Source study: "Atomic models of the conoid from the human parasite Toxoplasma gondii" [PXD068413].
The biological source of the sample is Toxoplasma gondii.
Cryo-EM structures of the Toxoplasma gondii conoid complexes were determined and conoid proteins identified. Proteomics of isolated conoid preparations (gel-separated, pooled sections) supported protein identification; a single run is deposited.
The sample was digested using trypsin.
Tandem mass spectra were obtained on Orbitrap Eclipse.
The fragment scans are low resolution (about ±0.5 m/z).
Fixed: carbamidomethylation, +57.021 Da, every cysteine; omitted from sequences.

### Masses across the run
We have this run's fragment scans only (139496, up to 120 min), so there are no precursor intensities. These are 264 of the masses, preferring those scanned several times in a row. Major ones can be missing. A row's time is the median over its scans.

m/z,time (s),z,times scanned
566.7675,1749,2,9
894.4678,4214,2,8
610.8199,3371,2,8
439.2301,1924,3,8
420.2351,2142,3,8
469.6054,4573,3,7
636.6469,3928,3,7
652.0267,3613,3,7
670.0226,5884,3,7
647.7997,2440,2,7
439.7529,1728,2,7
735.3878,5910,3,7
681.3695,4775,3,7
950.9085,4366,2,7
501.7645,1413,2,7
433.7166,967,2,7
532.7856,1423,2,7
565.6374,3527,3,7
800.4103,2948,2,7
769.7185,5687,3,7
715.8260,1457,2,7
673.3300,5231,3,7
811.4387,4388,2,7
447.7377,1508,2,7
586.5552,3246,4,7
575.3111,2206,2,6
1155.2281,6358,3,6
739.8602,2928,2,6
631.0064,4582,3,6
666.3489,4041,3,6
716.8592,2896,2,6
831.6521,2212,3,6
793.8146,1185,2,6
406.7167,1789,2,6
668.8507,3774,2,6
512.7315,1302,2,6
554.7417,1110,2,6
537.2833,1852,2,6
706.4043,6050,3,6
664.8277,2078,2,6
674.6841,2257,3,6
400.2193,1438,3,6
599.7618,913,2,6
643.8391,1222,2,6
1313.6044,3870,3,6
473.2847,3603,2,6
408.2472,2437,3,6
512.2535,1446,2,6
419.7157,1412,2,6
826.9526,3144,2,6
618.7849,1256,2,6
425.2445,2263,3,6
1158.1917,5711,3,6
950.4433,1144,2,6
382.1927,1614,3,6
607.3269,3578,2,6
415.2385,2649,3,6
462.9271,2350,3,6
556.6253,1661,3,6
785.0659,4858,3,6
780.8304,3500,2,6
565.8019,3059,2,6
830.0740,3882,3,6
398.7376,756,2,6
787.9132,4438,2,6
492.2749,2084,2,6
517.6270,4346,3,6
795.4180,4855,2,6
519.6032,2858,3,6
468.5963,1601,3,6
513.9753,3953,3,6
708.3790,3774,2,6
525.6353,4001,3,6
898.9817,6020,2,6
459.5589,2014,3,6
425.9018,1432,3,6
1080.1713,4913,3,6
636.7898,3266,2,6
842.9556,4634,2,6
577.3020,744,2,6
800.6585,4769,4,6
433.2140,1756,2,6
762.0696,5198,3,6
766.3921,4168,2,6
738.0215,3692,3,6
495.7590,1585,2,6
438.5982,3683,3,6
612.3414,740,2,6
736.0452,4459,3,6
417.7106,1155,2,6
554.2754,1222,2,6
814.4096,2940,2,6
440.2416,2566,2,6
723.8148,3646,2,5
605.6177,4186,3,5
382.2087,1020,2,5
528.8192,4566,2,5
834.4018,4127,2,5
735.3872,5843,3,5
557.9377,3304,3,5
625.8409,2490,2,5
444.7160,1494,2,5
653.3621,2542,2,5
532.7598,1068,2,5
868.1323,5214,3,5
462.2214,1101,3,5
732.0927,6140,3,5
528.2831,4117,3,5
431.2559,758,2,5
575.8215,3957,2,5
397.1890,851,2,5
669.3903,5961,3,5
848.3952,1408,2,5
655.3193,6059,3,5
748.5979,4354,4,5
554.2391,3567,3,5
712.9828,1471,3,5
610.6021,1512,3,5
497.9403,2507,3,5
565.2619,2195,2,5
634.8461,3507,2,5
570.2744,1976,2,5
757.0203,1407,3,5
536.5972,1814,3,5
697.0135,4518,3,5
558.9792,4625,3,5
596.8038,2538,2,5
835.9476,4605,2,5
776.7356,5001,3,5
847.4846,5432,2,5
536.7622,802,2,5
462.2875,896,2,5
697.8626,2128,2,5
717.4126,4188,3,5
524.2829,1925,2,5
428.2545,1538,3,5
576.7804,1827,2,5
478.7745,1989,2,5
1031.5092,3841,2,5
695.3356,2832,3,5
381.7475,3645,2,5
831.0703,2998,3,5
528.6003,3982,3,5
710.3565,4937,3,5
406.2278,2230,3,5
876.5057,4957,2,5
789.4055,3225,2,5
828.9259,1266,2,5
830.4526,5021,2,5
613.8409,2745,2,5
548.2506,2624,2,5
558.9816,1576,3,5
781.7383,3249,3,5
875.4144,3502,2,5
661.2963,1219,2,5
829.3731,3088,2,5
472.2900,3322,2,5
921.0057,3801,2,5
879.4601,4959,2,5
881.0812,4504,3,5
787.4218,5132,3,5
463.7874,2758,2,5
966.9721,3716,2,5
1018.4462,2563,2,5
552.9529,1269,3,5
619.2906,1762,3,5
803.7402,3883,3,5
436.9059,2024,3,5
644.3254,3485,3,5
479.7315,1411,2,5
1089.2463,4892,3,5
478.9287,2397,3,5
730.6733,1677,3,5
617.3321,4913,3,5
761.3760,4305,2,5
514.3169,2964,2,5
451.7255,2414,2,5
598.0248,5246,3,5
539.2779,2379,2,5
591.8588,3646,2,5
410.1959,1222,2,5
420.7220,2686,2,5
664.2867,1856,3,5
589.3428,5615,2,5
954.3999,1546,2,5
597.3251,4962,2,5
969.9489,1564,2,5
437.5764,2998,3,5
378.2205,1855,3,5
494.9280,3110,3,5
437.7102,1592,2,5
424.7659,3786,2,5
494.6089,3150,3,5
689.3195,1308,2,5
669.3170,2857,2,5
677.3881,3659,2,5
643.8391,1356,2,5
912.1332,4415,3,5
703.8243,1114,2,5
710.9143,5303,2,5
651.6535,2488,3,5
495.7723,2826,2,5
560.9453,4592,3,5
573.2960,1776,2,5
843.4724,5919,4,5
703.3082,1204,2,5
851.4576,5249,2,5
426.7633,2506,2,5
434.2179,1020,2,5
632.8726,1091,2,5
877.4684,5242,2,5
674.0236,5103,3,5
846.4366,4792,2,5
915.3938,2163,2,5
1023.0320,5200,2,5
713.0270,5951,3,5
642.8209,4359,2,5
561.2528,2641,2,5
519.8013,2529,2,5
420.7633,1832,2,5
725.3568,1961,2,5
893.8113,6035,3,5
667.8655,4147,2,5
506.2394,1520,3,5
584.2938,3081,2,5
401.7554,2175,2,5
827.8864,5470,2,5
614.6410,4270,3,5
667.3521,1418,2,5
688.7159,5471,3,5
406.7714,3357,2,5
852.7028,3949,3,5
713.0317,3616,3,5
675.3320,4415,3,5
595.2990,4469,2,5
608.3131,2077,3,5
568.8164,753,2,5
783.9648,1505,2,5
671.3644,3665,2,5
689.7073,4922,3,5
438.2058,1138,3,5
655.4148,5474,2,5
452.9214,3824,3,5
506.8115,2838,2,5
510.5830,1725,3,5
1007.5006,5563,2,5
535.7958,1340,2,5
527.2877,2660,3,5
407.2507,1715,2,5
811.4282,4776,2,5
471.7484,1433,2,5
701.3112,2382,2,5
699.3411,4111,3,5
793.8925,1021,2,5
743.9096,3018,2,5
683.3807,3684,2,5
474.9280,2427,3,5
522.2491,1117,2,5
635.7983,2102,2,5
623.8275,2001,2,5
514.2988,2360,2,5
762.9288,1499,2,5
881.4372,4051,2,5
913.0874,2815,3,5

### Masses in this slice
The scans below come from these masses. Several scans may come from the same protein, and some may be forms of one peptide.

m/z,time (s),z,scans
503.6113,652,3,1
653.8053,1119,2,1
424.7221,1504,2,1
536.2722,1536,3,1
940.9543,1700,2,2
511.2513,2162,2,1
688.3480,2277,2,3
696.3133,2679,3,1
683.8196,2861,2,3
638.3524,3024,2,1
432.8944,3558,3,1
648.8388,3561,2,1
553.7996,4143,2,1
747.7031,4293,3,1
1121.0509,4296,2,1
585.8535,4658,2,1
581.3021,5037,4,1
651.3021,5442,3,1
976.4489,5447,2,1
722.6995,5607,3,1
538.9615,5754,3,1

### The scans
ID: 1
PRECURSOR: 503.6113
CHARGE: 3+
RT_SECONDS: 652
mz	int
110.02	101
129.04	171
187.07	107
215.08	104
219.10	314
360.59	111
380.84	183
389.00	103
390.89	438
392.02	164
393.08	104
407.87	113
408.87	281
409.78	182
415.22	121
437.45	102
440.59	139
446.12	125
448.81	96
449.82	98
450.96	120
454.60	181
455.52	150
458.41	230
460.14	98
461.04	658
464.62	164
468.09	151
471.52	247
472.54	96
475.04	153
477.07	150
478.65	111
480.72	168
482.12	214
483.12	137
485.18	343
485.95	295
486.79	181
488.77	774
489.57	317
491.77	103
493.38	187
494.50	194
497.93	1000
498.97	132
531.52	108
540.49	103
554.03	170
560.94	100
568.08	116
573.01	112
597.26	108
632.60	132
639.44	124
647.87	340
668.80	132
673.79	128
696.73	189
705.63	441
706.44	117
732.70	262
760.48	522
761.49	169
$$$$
Peptide call: VDTNTGHGAGKPVKK (99%)
Fragment ions: y4 = 471.52, y9²⁺ = 461.04, y11²⁺ = 540.49, y12²⁺ = 597.26, y13²⁺ = 647.87, y14²⁺ = 705.63, b2 = 215.08, a2 = 187.07, precursor-H2O³⁺ = 497.93, immonium H = 110.02, y4 isotope = 472.54

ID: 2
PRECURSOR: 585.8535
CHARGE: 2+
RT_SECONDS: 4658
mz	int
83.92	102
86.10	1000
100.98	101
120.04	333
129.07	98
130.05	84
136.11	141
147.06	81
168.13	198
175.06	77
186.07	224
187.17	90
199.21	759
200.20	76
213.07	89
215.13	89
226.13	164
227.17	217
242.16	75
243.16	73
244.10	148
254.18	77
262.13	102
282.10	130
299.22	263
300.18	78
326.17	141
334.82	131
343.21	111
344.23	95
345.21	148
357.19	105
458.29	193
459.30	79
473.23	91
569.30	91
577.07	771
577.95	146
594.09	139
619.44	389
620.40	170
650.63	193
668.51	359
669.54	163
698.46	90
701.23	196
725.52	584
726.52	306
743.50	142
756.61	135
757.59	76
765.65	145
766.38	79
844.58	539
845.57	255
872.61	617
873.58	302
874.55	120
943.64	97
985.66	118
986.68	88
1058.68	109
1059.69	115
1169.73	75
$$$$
Peptide call: QGIFGPLIVAR (99%)
Fragment ions: y1 = 175.06, y3 = 345.21, y4 = 458.29, y6 = 668.51, y6²⁺ = 334.82, y7 = 725.52, y8 = 872.61, y9 = 985.66, b2 = 186.07, b3 = 299.22, b2-H2O = 168.13, b3-NH3 = 282.10, precursor-H2O²⁺ = 577.07, immonium L/I = 86.10, immonium F = 120.04, y4 isotope = 459.30, y6 isotope = 669.54, y7 isotope = 726.52, y8 isotope = 873.58, y9 isotope = 986.68

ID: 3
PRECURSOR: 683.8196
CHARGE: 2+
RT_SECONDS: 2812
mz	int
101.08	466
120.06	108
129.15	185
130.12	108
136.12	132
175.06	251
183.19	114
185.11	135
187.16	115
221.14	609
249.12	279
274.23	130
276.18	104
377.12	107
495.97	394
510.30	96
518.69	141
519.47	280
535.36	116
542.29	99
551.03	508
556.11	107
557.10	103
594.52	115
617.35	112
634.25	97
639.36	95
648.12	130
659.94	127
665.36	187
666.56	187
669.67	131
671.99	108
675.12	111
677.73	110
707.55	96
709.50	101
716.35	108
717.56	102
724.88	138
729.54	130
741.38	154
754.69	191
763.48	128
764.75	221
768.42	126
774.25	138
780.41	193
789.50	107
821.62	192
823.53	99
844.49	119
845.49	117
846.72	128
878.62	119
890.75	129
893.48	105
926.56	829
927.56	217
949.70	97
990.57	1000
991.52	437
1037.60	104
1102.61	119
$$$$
Peptide call: TFQPLDM[Oxidation]DEVR (99%)
Fragment ions: y1 = 175.06, y2 = 274.23, y5 = 665.36, y6 = 780.41, y7 = 893.48, y8 = 990.57, y8²⁺ = 495.97, b2 = 249.12, b3 = 377.12, y9-H2O²⁺ = 551.03, a2 = 221.14, precursor-H2O²⁺ = 675.12, immonium F = 120.06, y8 isotope = 991.52

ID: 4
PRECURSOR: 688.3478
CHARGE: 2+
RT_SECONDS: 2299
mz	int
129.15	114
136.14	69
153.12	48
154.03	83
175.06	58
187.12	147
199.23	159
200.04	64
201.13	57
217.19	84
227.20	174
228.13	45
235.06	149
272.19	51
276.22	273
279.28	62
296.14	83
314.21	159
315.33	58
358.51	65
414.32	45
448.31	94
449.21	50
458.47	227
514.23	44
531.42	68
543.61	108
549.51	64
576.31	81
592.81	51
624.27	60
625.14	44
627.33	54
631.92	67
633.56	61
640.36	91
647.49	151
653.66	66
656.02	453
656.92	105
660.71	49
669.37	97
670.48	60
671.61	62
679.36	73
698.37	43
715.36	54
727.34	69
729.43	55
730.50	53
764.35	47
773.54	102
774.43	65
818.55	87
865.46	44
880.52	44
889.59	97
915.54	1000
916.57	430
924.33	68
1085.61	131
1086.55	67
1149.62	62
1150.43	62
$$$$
Peptide call: LLSM[Oxidation]PEIQGDTR (99%)
Fragment ions: y1 = 175.06, y2 = 276.22, y4 = 448.31, y5 = 576.31, y7 = 818.55, y8 = 915.54, y8²⁺ = 458.47, y10 = 1149.62, y11²⁺ = 631.92, b2 = 227.20, b3 = 314.21, b3-H2O = 296.14, b6-H2O = 669.37, a2 = 199.23, precursor-H2O²⁺ = 679.36, y8 isotope = 916.57

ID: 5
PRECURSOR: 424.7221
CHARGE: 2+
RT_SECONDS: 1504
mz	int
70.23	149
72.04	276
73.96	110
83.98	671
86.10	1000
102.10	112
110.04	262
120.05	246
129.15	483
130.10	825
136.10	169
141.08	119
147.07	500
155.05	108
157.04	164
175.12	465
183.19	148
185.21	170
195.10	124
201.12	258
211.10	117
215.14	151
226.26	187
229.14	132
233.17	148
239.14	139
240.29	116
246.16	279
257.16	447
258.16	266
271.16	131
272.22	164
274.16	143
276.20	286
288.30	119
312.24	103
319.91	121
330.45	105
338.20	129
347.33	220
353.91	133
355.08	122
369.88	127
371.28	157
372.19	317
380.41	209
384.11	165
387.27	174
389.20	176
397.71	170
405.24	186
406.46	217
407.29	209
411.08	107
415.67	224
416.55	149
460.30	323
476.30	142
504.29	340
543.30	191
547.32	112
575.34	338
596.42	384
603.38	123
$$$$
Peptide call: EATSAEIK (65%) or TATADEIK (15%)
Another sequence also explains some of the peaks.
Fragment ions, taking the likeliest candidate: y1 = 147.07, y4 = 460.30, y5 = 547.32, b2 = 201.12, y1-H2O = 129.15, b2-H2O = 183.19, a1 = 102.10, a3 or y5²⁺ = 274.16, b4-H2O or y3-H2O = 371.28, y3 or b4 = 389.20, precursor-H2O²⁺ = 415.67, immonium L/I = 86.10

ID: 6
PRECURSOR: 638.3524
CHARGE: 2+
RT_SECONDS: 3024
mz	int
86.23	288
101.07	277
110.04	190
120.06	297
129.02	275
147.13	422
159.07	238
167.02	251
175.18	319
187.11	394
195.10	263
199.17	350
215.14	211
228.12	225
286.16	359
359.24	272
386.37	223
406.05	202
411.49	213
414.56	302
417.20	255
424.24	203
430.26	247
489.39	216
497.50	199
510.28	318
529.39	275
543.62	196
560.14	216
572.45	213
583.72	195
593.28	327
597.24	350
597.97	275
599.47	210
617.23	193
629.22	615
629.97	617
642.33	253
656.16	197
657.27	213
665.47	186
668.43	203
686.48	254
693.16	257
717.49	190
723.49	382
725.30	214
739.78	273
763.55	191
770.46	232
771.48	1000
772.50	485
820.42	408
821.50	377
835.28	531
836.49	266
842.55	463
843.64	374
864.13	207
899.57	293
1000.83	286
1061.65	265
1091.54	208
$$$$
Peptide call: QM[Oxidation]TQEIVALVK (99%)
Fragment ions: y1 = 147.13, y3 = 359.24, y4 = 430.26, y5 = 529.39, y6 = 642.33, y7 = 771.48, y7²⁺ = 386.37, y8 = 899.57, y1-H2O = 129.02, y2-H2O = 228.12, b5-NH3 = 617.23, a1 = 101.07, precursor-H2O²⁺ = 629.22, immonium L/I = 86.23, y7 isotope = 772.50

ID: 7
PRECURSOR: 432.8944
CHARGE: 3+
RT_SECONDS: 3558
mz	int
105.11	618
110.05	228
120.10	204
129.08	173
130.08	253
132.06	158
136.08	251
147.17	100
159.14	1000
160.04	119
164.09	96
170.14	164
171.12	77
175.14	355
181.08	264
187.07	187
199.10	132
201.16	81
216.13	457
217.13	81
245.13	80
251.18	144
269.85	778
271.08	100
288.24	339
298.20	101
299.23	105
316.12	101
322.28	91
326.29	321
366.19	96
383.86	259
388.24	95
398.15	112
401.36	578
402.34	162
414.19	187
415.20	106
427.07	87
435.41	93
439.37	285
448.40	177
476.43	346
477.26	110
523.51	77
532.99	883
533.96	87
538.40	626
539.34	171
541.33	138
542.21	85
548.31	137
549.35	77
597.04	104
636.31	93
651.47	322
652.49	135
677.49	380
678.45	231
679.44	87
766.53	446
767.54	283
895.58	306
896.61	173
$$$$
Peptide call: SQWEDIHLLR (99%)
Fragment ions: y1 = 175.14, y2 = 288.24, y3 = 401.36, y3²⁺ = 201.16, y4 = 538.40, y4²⁺ = 269.85, y5 = 651.47, y5²⁺ = 326.29, y6 = 766.53, y6²⁺ = 383.86, y7 = 895.58, y7²⁺ = 448.40, y8²⁺ = 541.33, b2 = 216.13, b2-NH3 = 199.10, precursor-H2O³⁺ = 427.07, immonium H = 110.05, immonium W = 159.14, y3 isotope = 402.34, y4 isotope = 539.34, y5 isotope = 652.49, y6 isotope = 767.54, y7 isotope = 896.61

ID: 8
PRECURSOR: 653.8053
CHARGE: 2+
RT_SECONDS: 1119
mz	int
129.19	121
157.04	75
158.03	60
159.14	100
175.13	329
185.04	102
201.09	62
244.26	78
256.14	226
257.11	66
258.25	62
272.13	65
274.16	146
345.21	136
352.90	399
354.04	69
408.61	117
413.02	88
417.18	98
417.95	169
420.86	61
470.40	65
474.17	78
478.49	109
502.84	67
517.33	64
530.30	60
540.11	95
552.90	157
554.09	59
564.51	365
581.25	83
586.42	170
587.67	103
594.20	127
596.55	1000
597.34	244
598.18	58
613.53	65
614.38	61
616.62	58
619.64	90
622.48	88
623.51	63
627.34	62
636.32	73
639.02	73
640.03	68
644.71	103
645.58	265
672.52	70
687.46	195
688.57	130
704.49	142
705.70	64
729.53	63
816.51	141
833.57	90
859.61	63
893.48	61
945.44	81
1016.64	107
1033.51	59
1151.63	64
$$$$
Peptide call: DSAAEEPEFRR (98%)
Fragment ions: y3 = 478.49, y5 = 704.49, y5²⁺ = 352.90, y6 = 833.57, y6²⁺ = 417.18, y8 = 1033.51, y8²⁺ = 517.33, y9²⁺ = 552.90, y10²⁺ = 596.55, b3 = 274.16, b4 = 345.21, b5 = 474.17, y5-NH3 = 687.46, y6-NH3 = 816.51, y7-NH3 = 945.44, y8-NH3 = 1016.64, b2-H2O = 185.04, b3-H2O = 256.14, y1 or a2 = 175.13, precursor-H2O²⁺ = 644.71

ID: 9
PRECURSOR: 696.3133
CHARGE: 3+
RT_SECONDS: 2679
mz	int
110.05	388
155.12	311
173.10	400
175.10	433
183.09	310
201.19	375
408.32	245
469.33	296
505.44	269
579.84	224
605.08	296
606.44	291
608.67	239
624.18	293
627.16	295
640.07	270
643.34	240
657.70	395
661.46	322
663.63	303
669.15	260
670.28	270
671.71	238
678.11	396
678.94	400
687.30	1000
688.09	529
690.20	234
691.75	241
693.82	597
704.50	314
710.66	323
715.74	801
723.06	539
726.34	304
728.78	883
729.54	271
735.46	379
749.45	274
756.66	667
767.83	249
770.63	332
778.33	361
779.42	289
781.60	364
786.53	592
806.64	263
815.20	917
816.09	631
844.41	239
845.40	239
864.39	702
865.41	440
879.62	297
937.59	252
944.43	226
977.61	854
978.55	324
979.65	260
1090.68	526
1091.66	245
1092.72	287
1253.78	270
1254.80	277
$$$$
Peptide call: EAEEGGCTYLLEETSKDR (99%)
Fragment ions: y1 = 175.10, y4 = 505.44, y5 = 606.44, y6 = 735.46, y7 = 864.39, y8 = 977.61, y9 = 1090.68, y10 = 1253.78, y11²⁺ = 678.11, y13²⁺ = 786.53, y14²⁺ = 815.20, y15²⁺ = 879.62, b2 = 201.19, y11-H2O²⁺ = 669.15, a2 = 173.10, y7 isotope = 865.41, y8 isotope = 978.55, y9 isotope = 1091.66

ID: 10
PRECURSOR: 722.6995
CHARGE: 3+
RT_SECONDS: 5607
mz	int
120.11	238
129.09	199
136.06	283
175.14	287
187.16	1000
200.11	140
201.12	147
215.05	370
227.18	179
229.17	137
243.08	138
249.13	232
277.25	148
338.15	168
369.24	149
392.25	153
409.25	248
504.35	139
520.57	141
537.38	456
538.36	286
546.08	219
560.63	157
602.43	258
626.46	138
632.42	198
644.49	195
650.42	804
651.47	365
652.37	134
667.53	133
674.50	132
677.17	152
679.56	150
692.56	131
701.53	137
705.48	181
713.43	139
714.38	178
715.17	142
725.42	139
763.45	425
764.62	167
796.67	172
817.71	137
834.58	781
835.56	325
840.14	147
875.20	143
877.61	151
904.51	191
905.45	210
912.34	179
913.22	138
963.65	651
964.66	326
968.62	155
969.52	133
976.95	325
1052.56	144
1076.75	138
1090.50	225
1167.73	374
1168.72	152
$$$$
Peptide call: DVEDNKFQNLEALLQAYR (99%)
Fragment ions: y1 = 175.14, y2 = 338.15, y3 = 409.25, y4 = 537.38, y5 = 650.42, y6 = 763.45, y7 = 834.58, y8 = 963.65, y9 = 1076.75, y15²⁺ = 912.34, y16²⁺ = 976.95, b2 = 215.05, b9 = 1090.50, b9²⁺ = 546.08, b10²⁺ = 602.43, y3-NH3 = 392.25, y5-H2O = 632.42, a2 = 187.16, immonium F = 120.11, immonium Y = 136.06, y5 isotope = 651.47, y6 isotope = 764.62, y7 isotope = 835.56, y8 isotope = 964.66

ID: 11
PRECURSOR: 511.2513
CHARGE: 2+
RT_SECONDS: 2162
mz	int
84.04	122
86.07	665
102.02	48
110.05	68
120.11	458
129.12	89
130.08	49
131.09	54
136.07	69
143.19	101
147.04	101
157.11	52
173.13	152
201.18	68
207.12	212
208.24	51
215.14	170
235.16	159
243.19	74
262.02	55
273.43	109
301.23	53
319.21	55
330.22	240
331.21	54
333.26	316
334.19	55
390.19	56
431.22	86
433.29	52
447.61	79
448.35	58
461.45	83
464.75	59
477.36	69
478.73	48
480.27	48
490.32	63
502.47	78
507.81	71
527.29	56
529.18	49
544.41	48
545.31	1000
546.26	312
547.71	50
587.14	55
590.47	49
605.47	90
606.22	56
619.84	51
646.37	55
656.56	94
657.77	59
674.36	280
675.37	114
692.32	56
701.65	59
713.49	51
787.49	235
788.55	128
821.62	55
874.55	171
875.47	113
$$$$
Peptide call: FSIEPDTGR (95%)
Fragment ions: y3 = 333.26, y4 = 448.35, y5 = 545.31, y5²⁺ = 273.43, y6 = 674.36, y7 = 787.49, y8 = 874.55, b2 = 235.16, b4 = 477.36, y1-H2O = 157.11, y2-NH3 = 215.14, y4-NH3 = 431.22, y5-H2O = 527.29, b3-H2O = 330.22, a2 = 207.12, immonium L/I = 86.07, y5 isotope = 546.26, y6 isotope = 675.37, y7 isotope = 788.55, y8 isotope = 875.47

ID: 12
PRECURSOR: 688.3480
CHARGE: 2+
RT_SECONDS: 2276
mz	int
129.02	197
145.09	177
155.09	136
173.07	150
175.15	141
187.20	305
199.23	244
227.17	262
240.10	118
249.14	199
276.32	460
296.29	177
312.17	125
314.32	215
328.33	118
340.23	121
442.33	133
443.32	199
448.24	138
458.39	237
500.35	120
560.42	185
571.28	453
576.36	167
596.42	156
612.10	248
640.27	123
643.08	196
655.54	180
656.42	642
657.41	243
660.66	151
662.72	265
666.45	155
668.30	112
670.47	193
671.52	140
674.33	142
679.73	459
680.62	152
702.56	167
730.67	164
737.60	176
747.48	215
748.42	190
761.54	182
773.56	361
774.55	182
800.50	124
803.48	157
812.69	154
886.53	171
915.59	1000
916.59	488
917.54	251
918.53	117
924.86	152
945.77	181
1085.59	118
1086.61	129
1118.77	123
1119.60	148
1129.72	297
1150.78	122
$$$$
The same precursor as scan 4 and at about the same time. The peaks in common include that scan's b2, b3, y1, y2, y4, y5, y8 and y8²⁺.
Peptide call: LLSM[Oxidation]PEIQGDTR (99%)
Fragment ions: y1 = 175.15, y2 = 276.32, y4 = 448.24, y5 = 576.36, y8 = 915.59, y8²⁺ = 458.39, b2 = 227.17, b3 = 314.32, b7 = 800.50, b3-H2O = 296.29, b4-H2O = 443.32, a2 = 199.23, precursor-H2O²⁺ = 679.73, y8 isotope = 916.59

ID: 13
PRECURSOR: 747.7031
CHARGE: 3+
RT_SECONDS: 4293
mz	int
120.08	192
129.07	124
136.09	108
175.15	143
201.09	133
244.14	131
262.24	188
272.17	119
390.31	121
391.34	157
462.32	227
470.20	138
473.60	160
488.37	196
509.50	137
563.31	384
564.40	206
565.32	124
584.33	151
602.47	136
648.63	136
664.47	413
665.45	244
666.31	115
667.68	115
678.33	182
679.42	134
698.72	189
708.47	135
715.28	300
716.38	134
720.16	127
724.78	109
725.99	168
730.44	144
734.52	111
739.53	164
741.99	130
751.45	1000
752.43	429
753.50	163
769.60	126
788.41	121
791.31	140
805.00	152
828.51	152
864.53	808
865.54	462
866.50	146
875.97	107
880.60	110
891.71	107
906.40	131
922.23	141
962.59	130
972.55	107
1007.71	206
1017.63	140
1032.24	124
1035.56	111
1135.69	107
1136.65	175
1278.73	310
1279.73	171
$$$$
Peptide call: ISTSVIM[Oxidation]ESAAGDVLSTTAESR (99%)
Fragment ions: y1 = 175.15, y2 = 262.24, y3 = 391.34, y4 = 462.32, y5 = 563.31, y6 = 664.47, y7 = 751.45, y8 = 864.53, y11 = 1135.69, b2 = 201.09, b5 = 488.37, b10 = 1035.56, b13 = 1278.73, b7-H2O = 730.44, b10-H2O = 1017.63, precursor-H2O³⁺ = 741.99, y7 isotope = 752.43, y8 isotope = 865.54, b13 isotope = 1279.73

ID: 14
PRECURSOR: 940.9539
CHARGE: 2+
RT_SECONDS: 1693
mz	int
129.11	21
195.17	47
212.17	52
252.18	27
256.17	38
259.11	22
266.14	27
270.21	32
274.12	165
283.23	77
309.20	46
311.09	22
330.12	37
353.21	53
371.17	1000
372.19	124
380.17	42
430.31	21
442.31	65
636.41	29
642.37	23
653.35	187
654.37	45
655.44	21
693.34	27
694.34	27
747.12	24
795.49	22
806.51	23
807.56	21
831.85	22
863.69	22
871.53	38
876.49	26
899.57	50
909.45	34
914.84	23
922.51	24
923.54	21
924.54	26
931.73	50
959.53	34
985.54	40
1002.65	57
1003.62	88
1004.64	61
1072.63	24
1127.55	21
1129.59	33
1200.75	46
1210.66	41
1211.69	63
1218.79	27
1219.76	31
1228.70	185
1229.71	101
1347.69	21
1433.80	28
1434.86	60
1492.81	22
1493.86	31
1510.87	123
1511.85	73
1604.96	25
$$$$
Peptide call: TPAKDETQNSGVPNAPPGT (99%)
Fragment ions: y3 = 274.12, y4 = 371.17, y5 = 442.31, y7 = 653.35, y16²⁺ = 806.51, b3 = 270.21, b6 = 642.37, b8 = 871.53, b9 = 985.54, b10 = 1072.63, b11 = 1129.59, b12 = 1228.70, b15 = 1510.87, y3-H2O = 256.17, y4-H2O = 353.21, y7-NH3 = 636.41, b3-H2O = 252.18, b4-H2O = 380.17, b12-H2O = 1210.66, b12-NH3 = 1211.69, b15-H2O = 1492.81, b15-NH3 = 1493.86, y4 isotope = 372.19, y7 isotope = 654.37, b12 isotope = 1229.71, b15 isotope = 1511.85

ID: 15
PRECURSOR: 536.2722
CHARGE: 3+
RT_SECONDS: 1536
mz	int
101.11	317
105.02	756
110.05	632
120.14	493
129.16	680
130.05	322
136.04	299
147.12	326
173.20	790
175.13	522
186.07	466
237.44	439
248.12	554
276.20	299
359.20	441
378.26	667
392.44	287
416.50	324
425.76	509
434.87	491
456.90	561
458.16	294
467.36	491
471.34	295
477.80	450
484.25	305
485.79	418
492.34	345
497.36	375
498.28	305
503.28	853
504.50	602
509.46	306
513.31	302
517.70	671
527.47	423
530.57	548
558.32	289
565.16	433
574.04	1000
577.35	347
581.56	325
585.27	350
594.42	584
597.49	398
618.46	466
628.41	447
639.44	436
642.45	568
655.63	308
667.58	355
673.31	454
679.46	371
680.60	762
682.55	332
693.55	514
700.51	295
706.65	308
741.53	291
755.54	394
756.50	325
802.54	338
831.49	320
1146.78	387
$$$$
Peptide call: SCNVYDIHTTIKR (99%)
Fragment ions: y1 = 175.13, y3 = 416.50, y5 = 618.46, y6 = 755.54, y6²⁺ = 378.26, y7²⁺ = 434.87, y8²⁺ = 492.34, y9 = 1146.78, y9²⁺ = 574.04, y11²⁺ = 680.60, b2 = 248.12, precursor-H2O³⁺ = 530.57, immonium H = 110.05, immonium Y = 136.04

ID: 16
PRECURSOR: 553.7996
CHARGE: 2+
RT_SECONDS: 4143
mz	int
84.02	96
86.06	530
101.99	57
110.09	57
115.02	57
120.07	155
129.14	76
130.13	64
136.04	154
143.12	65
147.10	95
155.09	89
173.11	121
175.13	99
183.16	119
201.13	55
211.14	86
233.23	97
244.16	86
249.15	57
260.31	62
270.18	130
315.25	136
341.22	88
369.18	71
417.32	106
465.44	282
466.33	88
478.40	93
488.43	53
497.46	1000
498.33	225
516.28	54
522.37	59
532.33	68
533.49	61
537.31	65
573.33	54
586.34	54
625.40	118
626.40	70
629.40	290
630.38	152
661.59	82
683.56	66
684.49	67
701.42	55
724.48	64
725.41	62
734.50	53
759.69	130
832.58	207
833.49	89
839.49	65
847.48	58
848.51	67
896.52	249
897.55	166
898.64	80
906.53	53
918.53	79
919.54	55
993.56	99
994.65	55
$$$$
Peptide call: LPGDVFAM[Oxidation]LK (99%)
Fragment ions: y1 = 147.10, y2 = 260.31, y4 = 478.40, y5 = 625.40, y6 = 724.48, y7 = 839.49, y8 = 896.52, y9 = 993.56, y9²⁺ = 497.46, b2 = 211.14, b6 = 629.40, b8 = 847.48, y1-H2O = 129.14, a2 = 183.16, immonium F = 120.07, b6 isotope = 630.38, y8 isotope = 897.55, y9 isotope = 994.65

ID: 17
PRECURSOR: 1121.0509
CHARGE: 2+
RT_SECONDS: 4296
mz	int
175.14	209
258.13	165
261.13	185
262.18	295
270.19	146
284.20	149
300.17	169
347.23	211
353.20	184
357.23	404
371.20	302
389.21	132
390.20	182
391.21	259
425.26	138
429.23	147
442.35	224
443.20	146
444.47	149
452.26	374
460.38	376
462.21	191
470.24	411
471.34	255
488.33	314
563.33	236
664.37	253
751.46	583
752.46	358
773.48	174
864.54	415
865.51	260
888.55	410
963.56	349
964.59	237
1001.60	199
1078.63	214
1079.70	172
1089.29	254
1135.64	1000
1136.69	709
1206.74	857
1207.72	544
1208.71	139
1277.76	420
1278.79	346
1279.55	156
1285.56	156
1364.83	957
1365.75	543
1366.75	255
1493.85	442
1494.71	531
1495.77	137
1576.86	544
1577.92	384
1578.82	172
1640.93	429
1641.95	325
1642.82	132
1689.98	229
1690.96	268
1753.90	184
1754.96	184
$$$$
Same neutral mass as scan 13, at another charge and at about the same time. Shared peaks include scan 13's y2, y3, y4, y5, y6, y7, y8 and y11.
Peptide call: ISTSVIM[Oxidation]ESAAGDVLSTTAESR (99%)
Fragment ions: y1 = 175.14, y2 = 262.18, y3 = 391.21, y4 = 462.21, y5 = 563.33, y6 = 664.37, y7 = 751.46, y8 = 864.54, y9 = 963.56, y10 = 1078.63, y11 = 1135.64, y12 = 1206.74, y13 = 1277.76, y14 = 1364.83, y15 = 1493.85, y16 = 1640.93, y17 = 1753.90, b4 = 389.21, b5 = 488.33, b9 = 964.59, b3-H2O = 284.20, a5 = 460.38, y7 isotope = 752.46, y8 isotope = 865.51, y10 isotope = 1079.70, y11 isotope = 1136.69, y12 isotope = 1207.72, y14 isotope = 1365.75, y16 isotope = 1641.95, y17 isotope = 1754.96

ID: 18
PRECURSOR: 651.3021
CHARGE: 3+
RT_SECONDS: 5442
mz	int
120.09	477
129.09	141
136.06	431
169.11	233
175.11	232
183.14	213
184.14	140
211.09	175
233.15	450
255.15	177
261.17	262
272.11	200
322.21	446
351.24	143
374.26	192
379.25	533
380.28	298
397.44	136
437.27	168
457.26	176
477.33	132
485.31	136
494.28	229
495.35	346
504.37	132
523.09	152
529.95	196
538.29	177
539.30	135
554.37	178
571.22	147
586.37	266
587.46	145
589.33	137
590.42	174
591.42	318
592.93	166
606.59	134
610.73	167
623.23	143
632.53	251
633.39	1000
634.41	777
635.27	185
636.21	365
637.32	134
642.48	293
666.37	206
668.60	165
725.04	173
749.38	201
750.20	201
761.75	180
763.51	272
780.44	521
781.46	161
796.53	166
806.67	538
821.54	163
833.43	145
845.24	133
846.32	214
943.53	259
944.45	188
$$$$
Peptide call: FLPLYDM[Oxidation]LYNNDDFR (99%)
Fragment ions: y1 = 175.11, y2 = 322.21, y3 = 437.27, y5 = 666.37, y6 = 780.44, y7 = 943.53, b2 = 261.17, a2 = 233.15, b6 or b12-H2O²⁺ = 749.38, immonium F = 120.09, immonium Y = 136.06, y6 isotope = 781.46, y7 isotope = 944.45

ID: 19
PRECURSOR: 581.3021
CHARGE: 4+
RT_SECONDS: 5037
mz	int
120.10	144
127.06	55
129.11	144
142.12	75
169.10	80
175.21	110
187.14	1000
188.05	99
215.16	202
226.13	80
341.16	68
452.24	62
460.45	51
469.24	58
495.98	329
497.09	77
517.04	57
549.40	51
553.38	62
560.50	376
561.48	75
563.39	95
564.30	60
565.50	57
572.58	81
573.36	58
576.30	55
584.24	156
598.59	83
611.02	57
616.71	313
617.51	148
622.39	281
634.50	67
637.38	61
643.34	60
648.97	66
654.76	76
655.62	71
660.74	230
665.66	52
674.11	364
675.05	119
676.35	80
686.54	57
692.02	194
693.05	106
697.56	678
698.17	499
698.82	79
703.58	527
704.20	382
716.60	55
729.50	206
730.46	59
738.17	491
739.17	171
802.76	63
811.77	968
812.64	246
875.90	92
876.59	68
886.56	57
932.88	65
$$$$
Peptide call: DVEDNKFQNLEALLQAYRR (99%)
Fragment ions: y1 = 175.21, y7²⁺ = 460.45, y8²⁺ = 495.98, y9²⁺ = 560.50, y10²⁺ = 616.71, y11²⁺ = 674.11, y12²⁺ = 738.17, y13²⁺ = 811.77, y14²⁺ = 875.90, y14³⁺ = 584.24, y15³⁺ = 622.39, y16³⁺ = 660.74, y17³⁺ = 703.58, b2 = 215.16, a2 = 187.14, immonium F = 120.10

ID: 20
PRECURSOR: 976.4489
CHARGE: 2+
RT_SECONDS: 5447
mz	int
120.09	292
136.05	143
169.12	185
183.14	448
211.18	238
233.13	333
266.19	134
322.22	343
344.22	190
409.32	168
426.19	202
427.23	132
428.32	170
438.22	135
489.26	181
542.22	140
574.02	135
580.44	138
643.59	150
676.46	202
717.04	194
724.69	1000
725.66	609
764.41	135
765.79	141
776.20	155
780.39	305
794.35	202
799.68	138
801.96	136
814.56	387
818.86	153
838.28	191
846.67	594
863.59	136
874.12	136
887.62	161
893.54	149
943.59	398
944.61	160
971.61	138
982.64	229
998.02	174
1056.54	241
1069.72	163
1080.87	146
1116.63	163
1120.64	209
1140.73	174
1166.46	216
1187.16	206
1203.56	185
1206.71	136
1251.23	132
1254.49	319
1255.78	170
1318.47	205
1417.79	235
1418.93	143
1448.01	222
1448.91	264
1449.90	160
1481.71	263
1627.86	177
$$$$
Same neutral mass as scan 18, in a different charge state and at about the same time. Shared peaks include that scan's y2, y6 and y7.
Peptide call: FLPLYDM[Oxidation]LYNNDDFR (99%)
Fragment ions: y2 = 322.22, y6 = 780.39, y7 = 943.59, y8 = 1056.54, y9 = 1203.56, y10 = 1318.47, y11 = 1481.71, y13²⁺ = 846.67, a2 = 233.13, immonium Y = 136.05, y7 isotope = 944.61

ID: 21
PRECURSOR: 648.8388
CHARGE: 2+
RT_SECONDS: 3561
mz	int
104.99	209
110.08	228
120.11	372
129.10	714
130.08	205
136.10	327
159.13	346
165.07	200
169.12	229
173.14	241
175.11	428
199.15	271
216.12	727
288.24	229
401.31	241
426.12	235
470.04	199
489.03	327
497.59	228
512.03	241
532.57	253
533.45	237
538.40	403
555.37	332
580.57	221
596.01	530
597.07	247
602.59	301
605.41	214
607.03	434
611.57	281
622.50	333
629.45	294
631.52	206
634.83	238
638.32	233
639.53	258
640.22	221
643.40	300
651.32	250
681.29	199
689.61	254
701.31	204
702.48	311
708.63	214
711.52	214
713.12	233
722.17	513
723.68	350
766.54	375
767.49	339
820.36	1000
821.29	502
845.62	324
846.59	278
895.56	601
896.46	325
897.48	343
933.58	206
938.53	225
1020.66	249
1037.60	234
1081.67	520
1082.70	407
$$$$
The same neutral mass as scan 7, at another charge and at about the same time. Shared peaks include scan 7's b2, y1, y2, y3, y4, y6 and y7.
Peptide call: SQWEDIHLLR (99%)
Fragment ions: y1 = 175.11, y2 = 288.24, y3 = 401.31, y4 = 538.40, y6 = 766.54, y7 = 895.56, y8 = 1081.67, y9²⁺ = 605.41, b2 = 216.12, b2-NH3 = 199.15, precursor-H2O²⁺ = 640.22, immonium H = 110.08, immonium W = 159.13, y8 isotope = 1082.70

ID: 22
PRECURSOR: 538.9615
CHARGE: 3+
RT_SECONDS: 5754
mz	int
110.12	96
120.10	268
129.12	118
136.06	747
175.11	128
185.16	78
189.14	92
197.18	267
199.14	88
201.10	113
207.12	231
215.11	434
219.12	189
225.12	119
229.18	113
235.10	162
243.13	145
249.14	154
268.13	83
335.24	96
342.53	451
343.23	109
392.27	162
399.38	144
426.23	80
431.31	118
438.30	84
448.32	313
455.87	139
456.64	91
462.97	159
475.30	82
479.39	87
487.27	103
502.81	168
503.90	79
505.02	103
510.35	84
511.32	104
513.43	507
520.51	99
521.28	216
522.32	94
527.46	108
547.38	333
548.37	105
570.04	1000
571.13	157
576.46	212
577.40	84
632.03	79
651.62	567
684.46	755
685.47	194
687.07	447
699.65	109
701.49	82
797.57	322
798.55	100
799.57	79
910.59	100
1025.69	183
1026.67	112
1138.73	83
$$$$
Peptide call: ELAYLDLLHVICR (99%)
Fragment ions: y1 = 175.11, y2 = 335.24, y3 = 448.32, y4 = 547.38, y5 = 684.46, y6 = 797.57, y6²⁺ = 399.38, y7 = 910.59, y7²⁺ = 455.87, y8 = 1025.69, y8²⁺ = 513.43, y9 = 1138.73, y9²⁺ = 570.04, y10²⁺ = 651.62, y11²⁺ = 687.07, b2 = 243.13, y3-NH3 = 431.31, b11-H2O²⁺ = 632.03, a2 = 215.11, y8³⁺ or y5²⁺ = 342.53, immonium H = 110.12, immonium Y = 136.06, y4 isotope = 548.37, y5 isotope = 685.47, y6 isotope = 798.55, y8 isotope = 1026.67

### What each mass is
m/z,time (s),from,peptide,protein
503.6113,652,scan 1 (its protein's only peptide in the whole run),VDTNTGHGAGKPVKK,Prolyl endopeptidase (S8F5F2) (rests on one peptide)
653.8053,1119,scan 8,DSAAEEPEFRR,Filamin/ABP280 repeat-containing protein (S8F1N8)
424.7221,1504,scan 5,EATSAEIK (uncertain),"Filamin/ABP280 repeat-containing protein (S8F1N8), if the peptide is right"
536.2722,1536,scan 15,SCNVYDIHTTIKR,Filamin/ABP280 repeat-containing protein (S8F1N8)
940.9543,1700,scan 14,TPAKDETQNSGVPNAPPGT,Filamin/ABP280 repeat-containing protein (S8F1N8)
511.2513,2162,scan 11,FSIEPDTGR,Filamin/ABP280 repeat-containing protein (S8F1N8)
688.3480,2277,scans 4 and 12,LLSM[Oxidation]PEIQGDTR,Filamin/ABP280 repeat-containing protein (S8F1N8)
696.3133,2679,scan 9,EAEEGGCTYLLEETSKDR,Filamin/ABP280 repeat-containing protein (S8F1N8)
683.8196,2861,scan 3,TFQPLDM[Oxidation]DEVR,Filamin/ABP280 repeat-containing protein (S8F1N8)
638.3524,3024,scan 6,QM[Oxidation]TQEIVALVK,Filamin/ABP280 repeat-containing protein (S8F1N8)
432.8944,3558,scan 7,SQWEDIHLLR,Filamin/ABP280 repeat-containing protein (S8F1N8)
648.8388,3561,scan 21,SQWEDIHLLR,Filamin/ABP280 repeat-containing protein (S8F1N8)
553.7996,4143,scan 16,LPGDVFAM[Oxidation]LK,Filamin/ABP280 repeat-containing protein (S8F1N8)
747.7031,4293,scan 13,ISTSVIM[Oxidation]ESAAGDVLSTTAESR,Filamin/ABP280 repeat-containing protein (S8F1N8)
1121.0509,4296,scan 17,ISTSVIM[Oxidation]ESAAGDVLSTTAESR,Filamin/ABP280 repeat-containing protein (S8F1N8)
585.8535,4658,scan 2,QGIFGPLIVAR,Filamin/ABP280 repeat-containing protein (S8F1N8)
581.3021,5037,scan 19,DVEDNKFQNLEALLQAYRR,Filamin/ABP280 repeat-containing protein (S8F1N8)
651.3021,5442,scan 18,FLPLYDM[Oxidation]LYNNDDFR,Filamin/ABP280 repeat-containing protein (S8F1N8)
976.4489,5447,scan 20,FLPLYDM[Oxidation]LYNNDDFR,Filamin/ABP280 repeat-containing protein (S8F1N8)
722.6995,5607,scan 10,DVEDNKFQNLEALLQAYR,Filamin/ABP280 repeat-containing protein (S8F1N8)
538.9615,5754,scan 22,ELAYLDLLHVICR,Filamin/ABP280 repeat-containing protein (S8F1N8)

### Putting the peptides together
- Scans 2, 3, 4, 6, 7, 8, 9, 10, 11, 12, 13, 14, 15, 16, 17, 18, 19, 20, 21 and 22: 16 peptides of Filamin/ABP280 repeat-containing protein (TGME49_271780, S8F1N8). These scans cover residues 1995-2012, 2025-2034, 2104-2133, 2204-2214, 2235-2245, 2267-2279, 2350-2358, 2379-2391, 2423-2459, 2475-2484, 2642-2664 and 2759-2777 of its 2777 residues. Scan 5 may belong here too.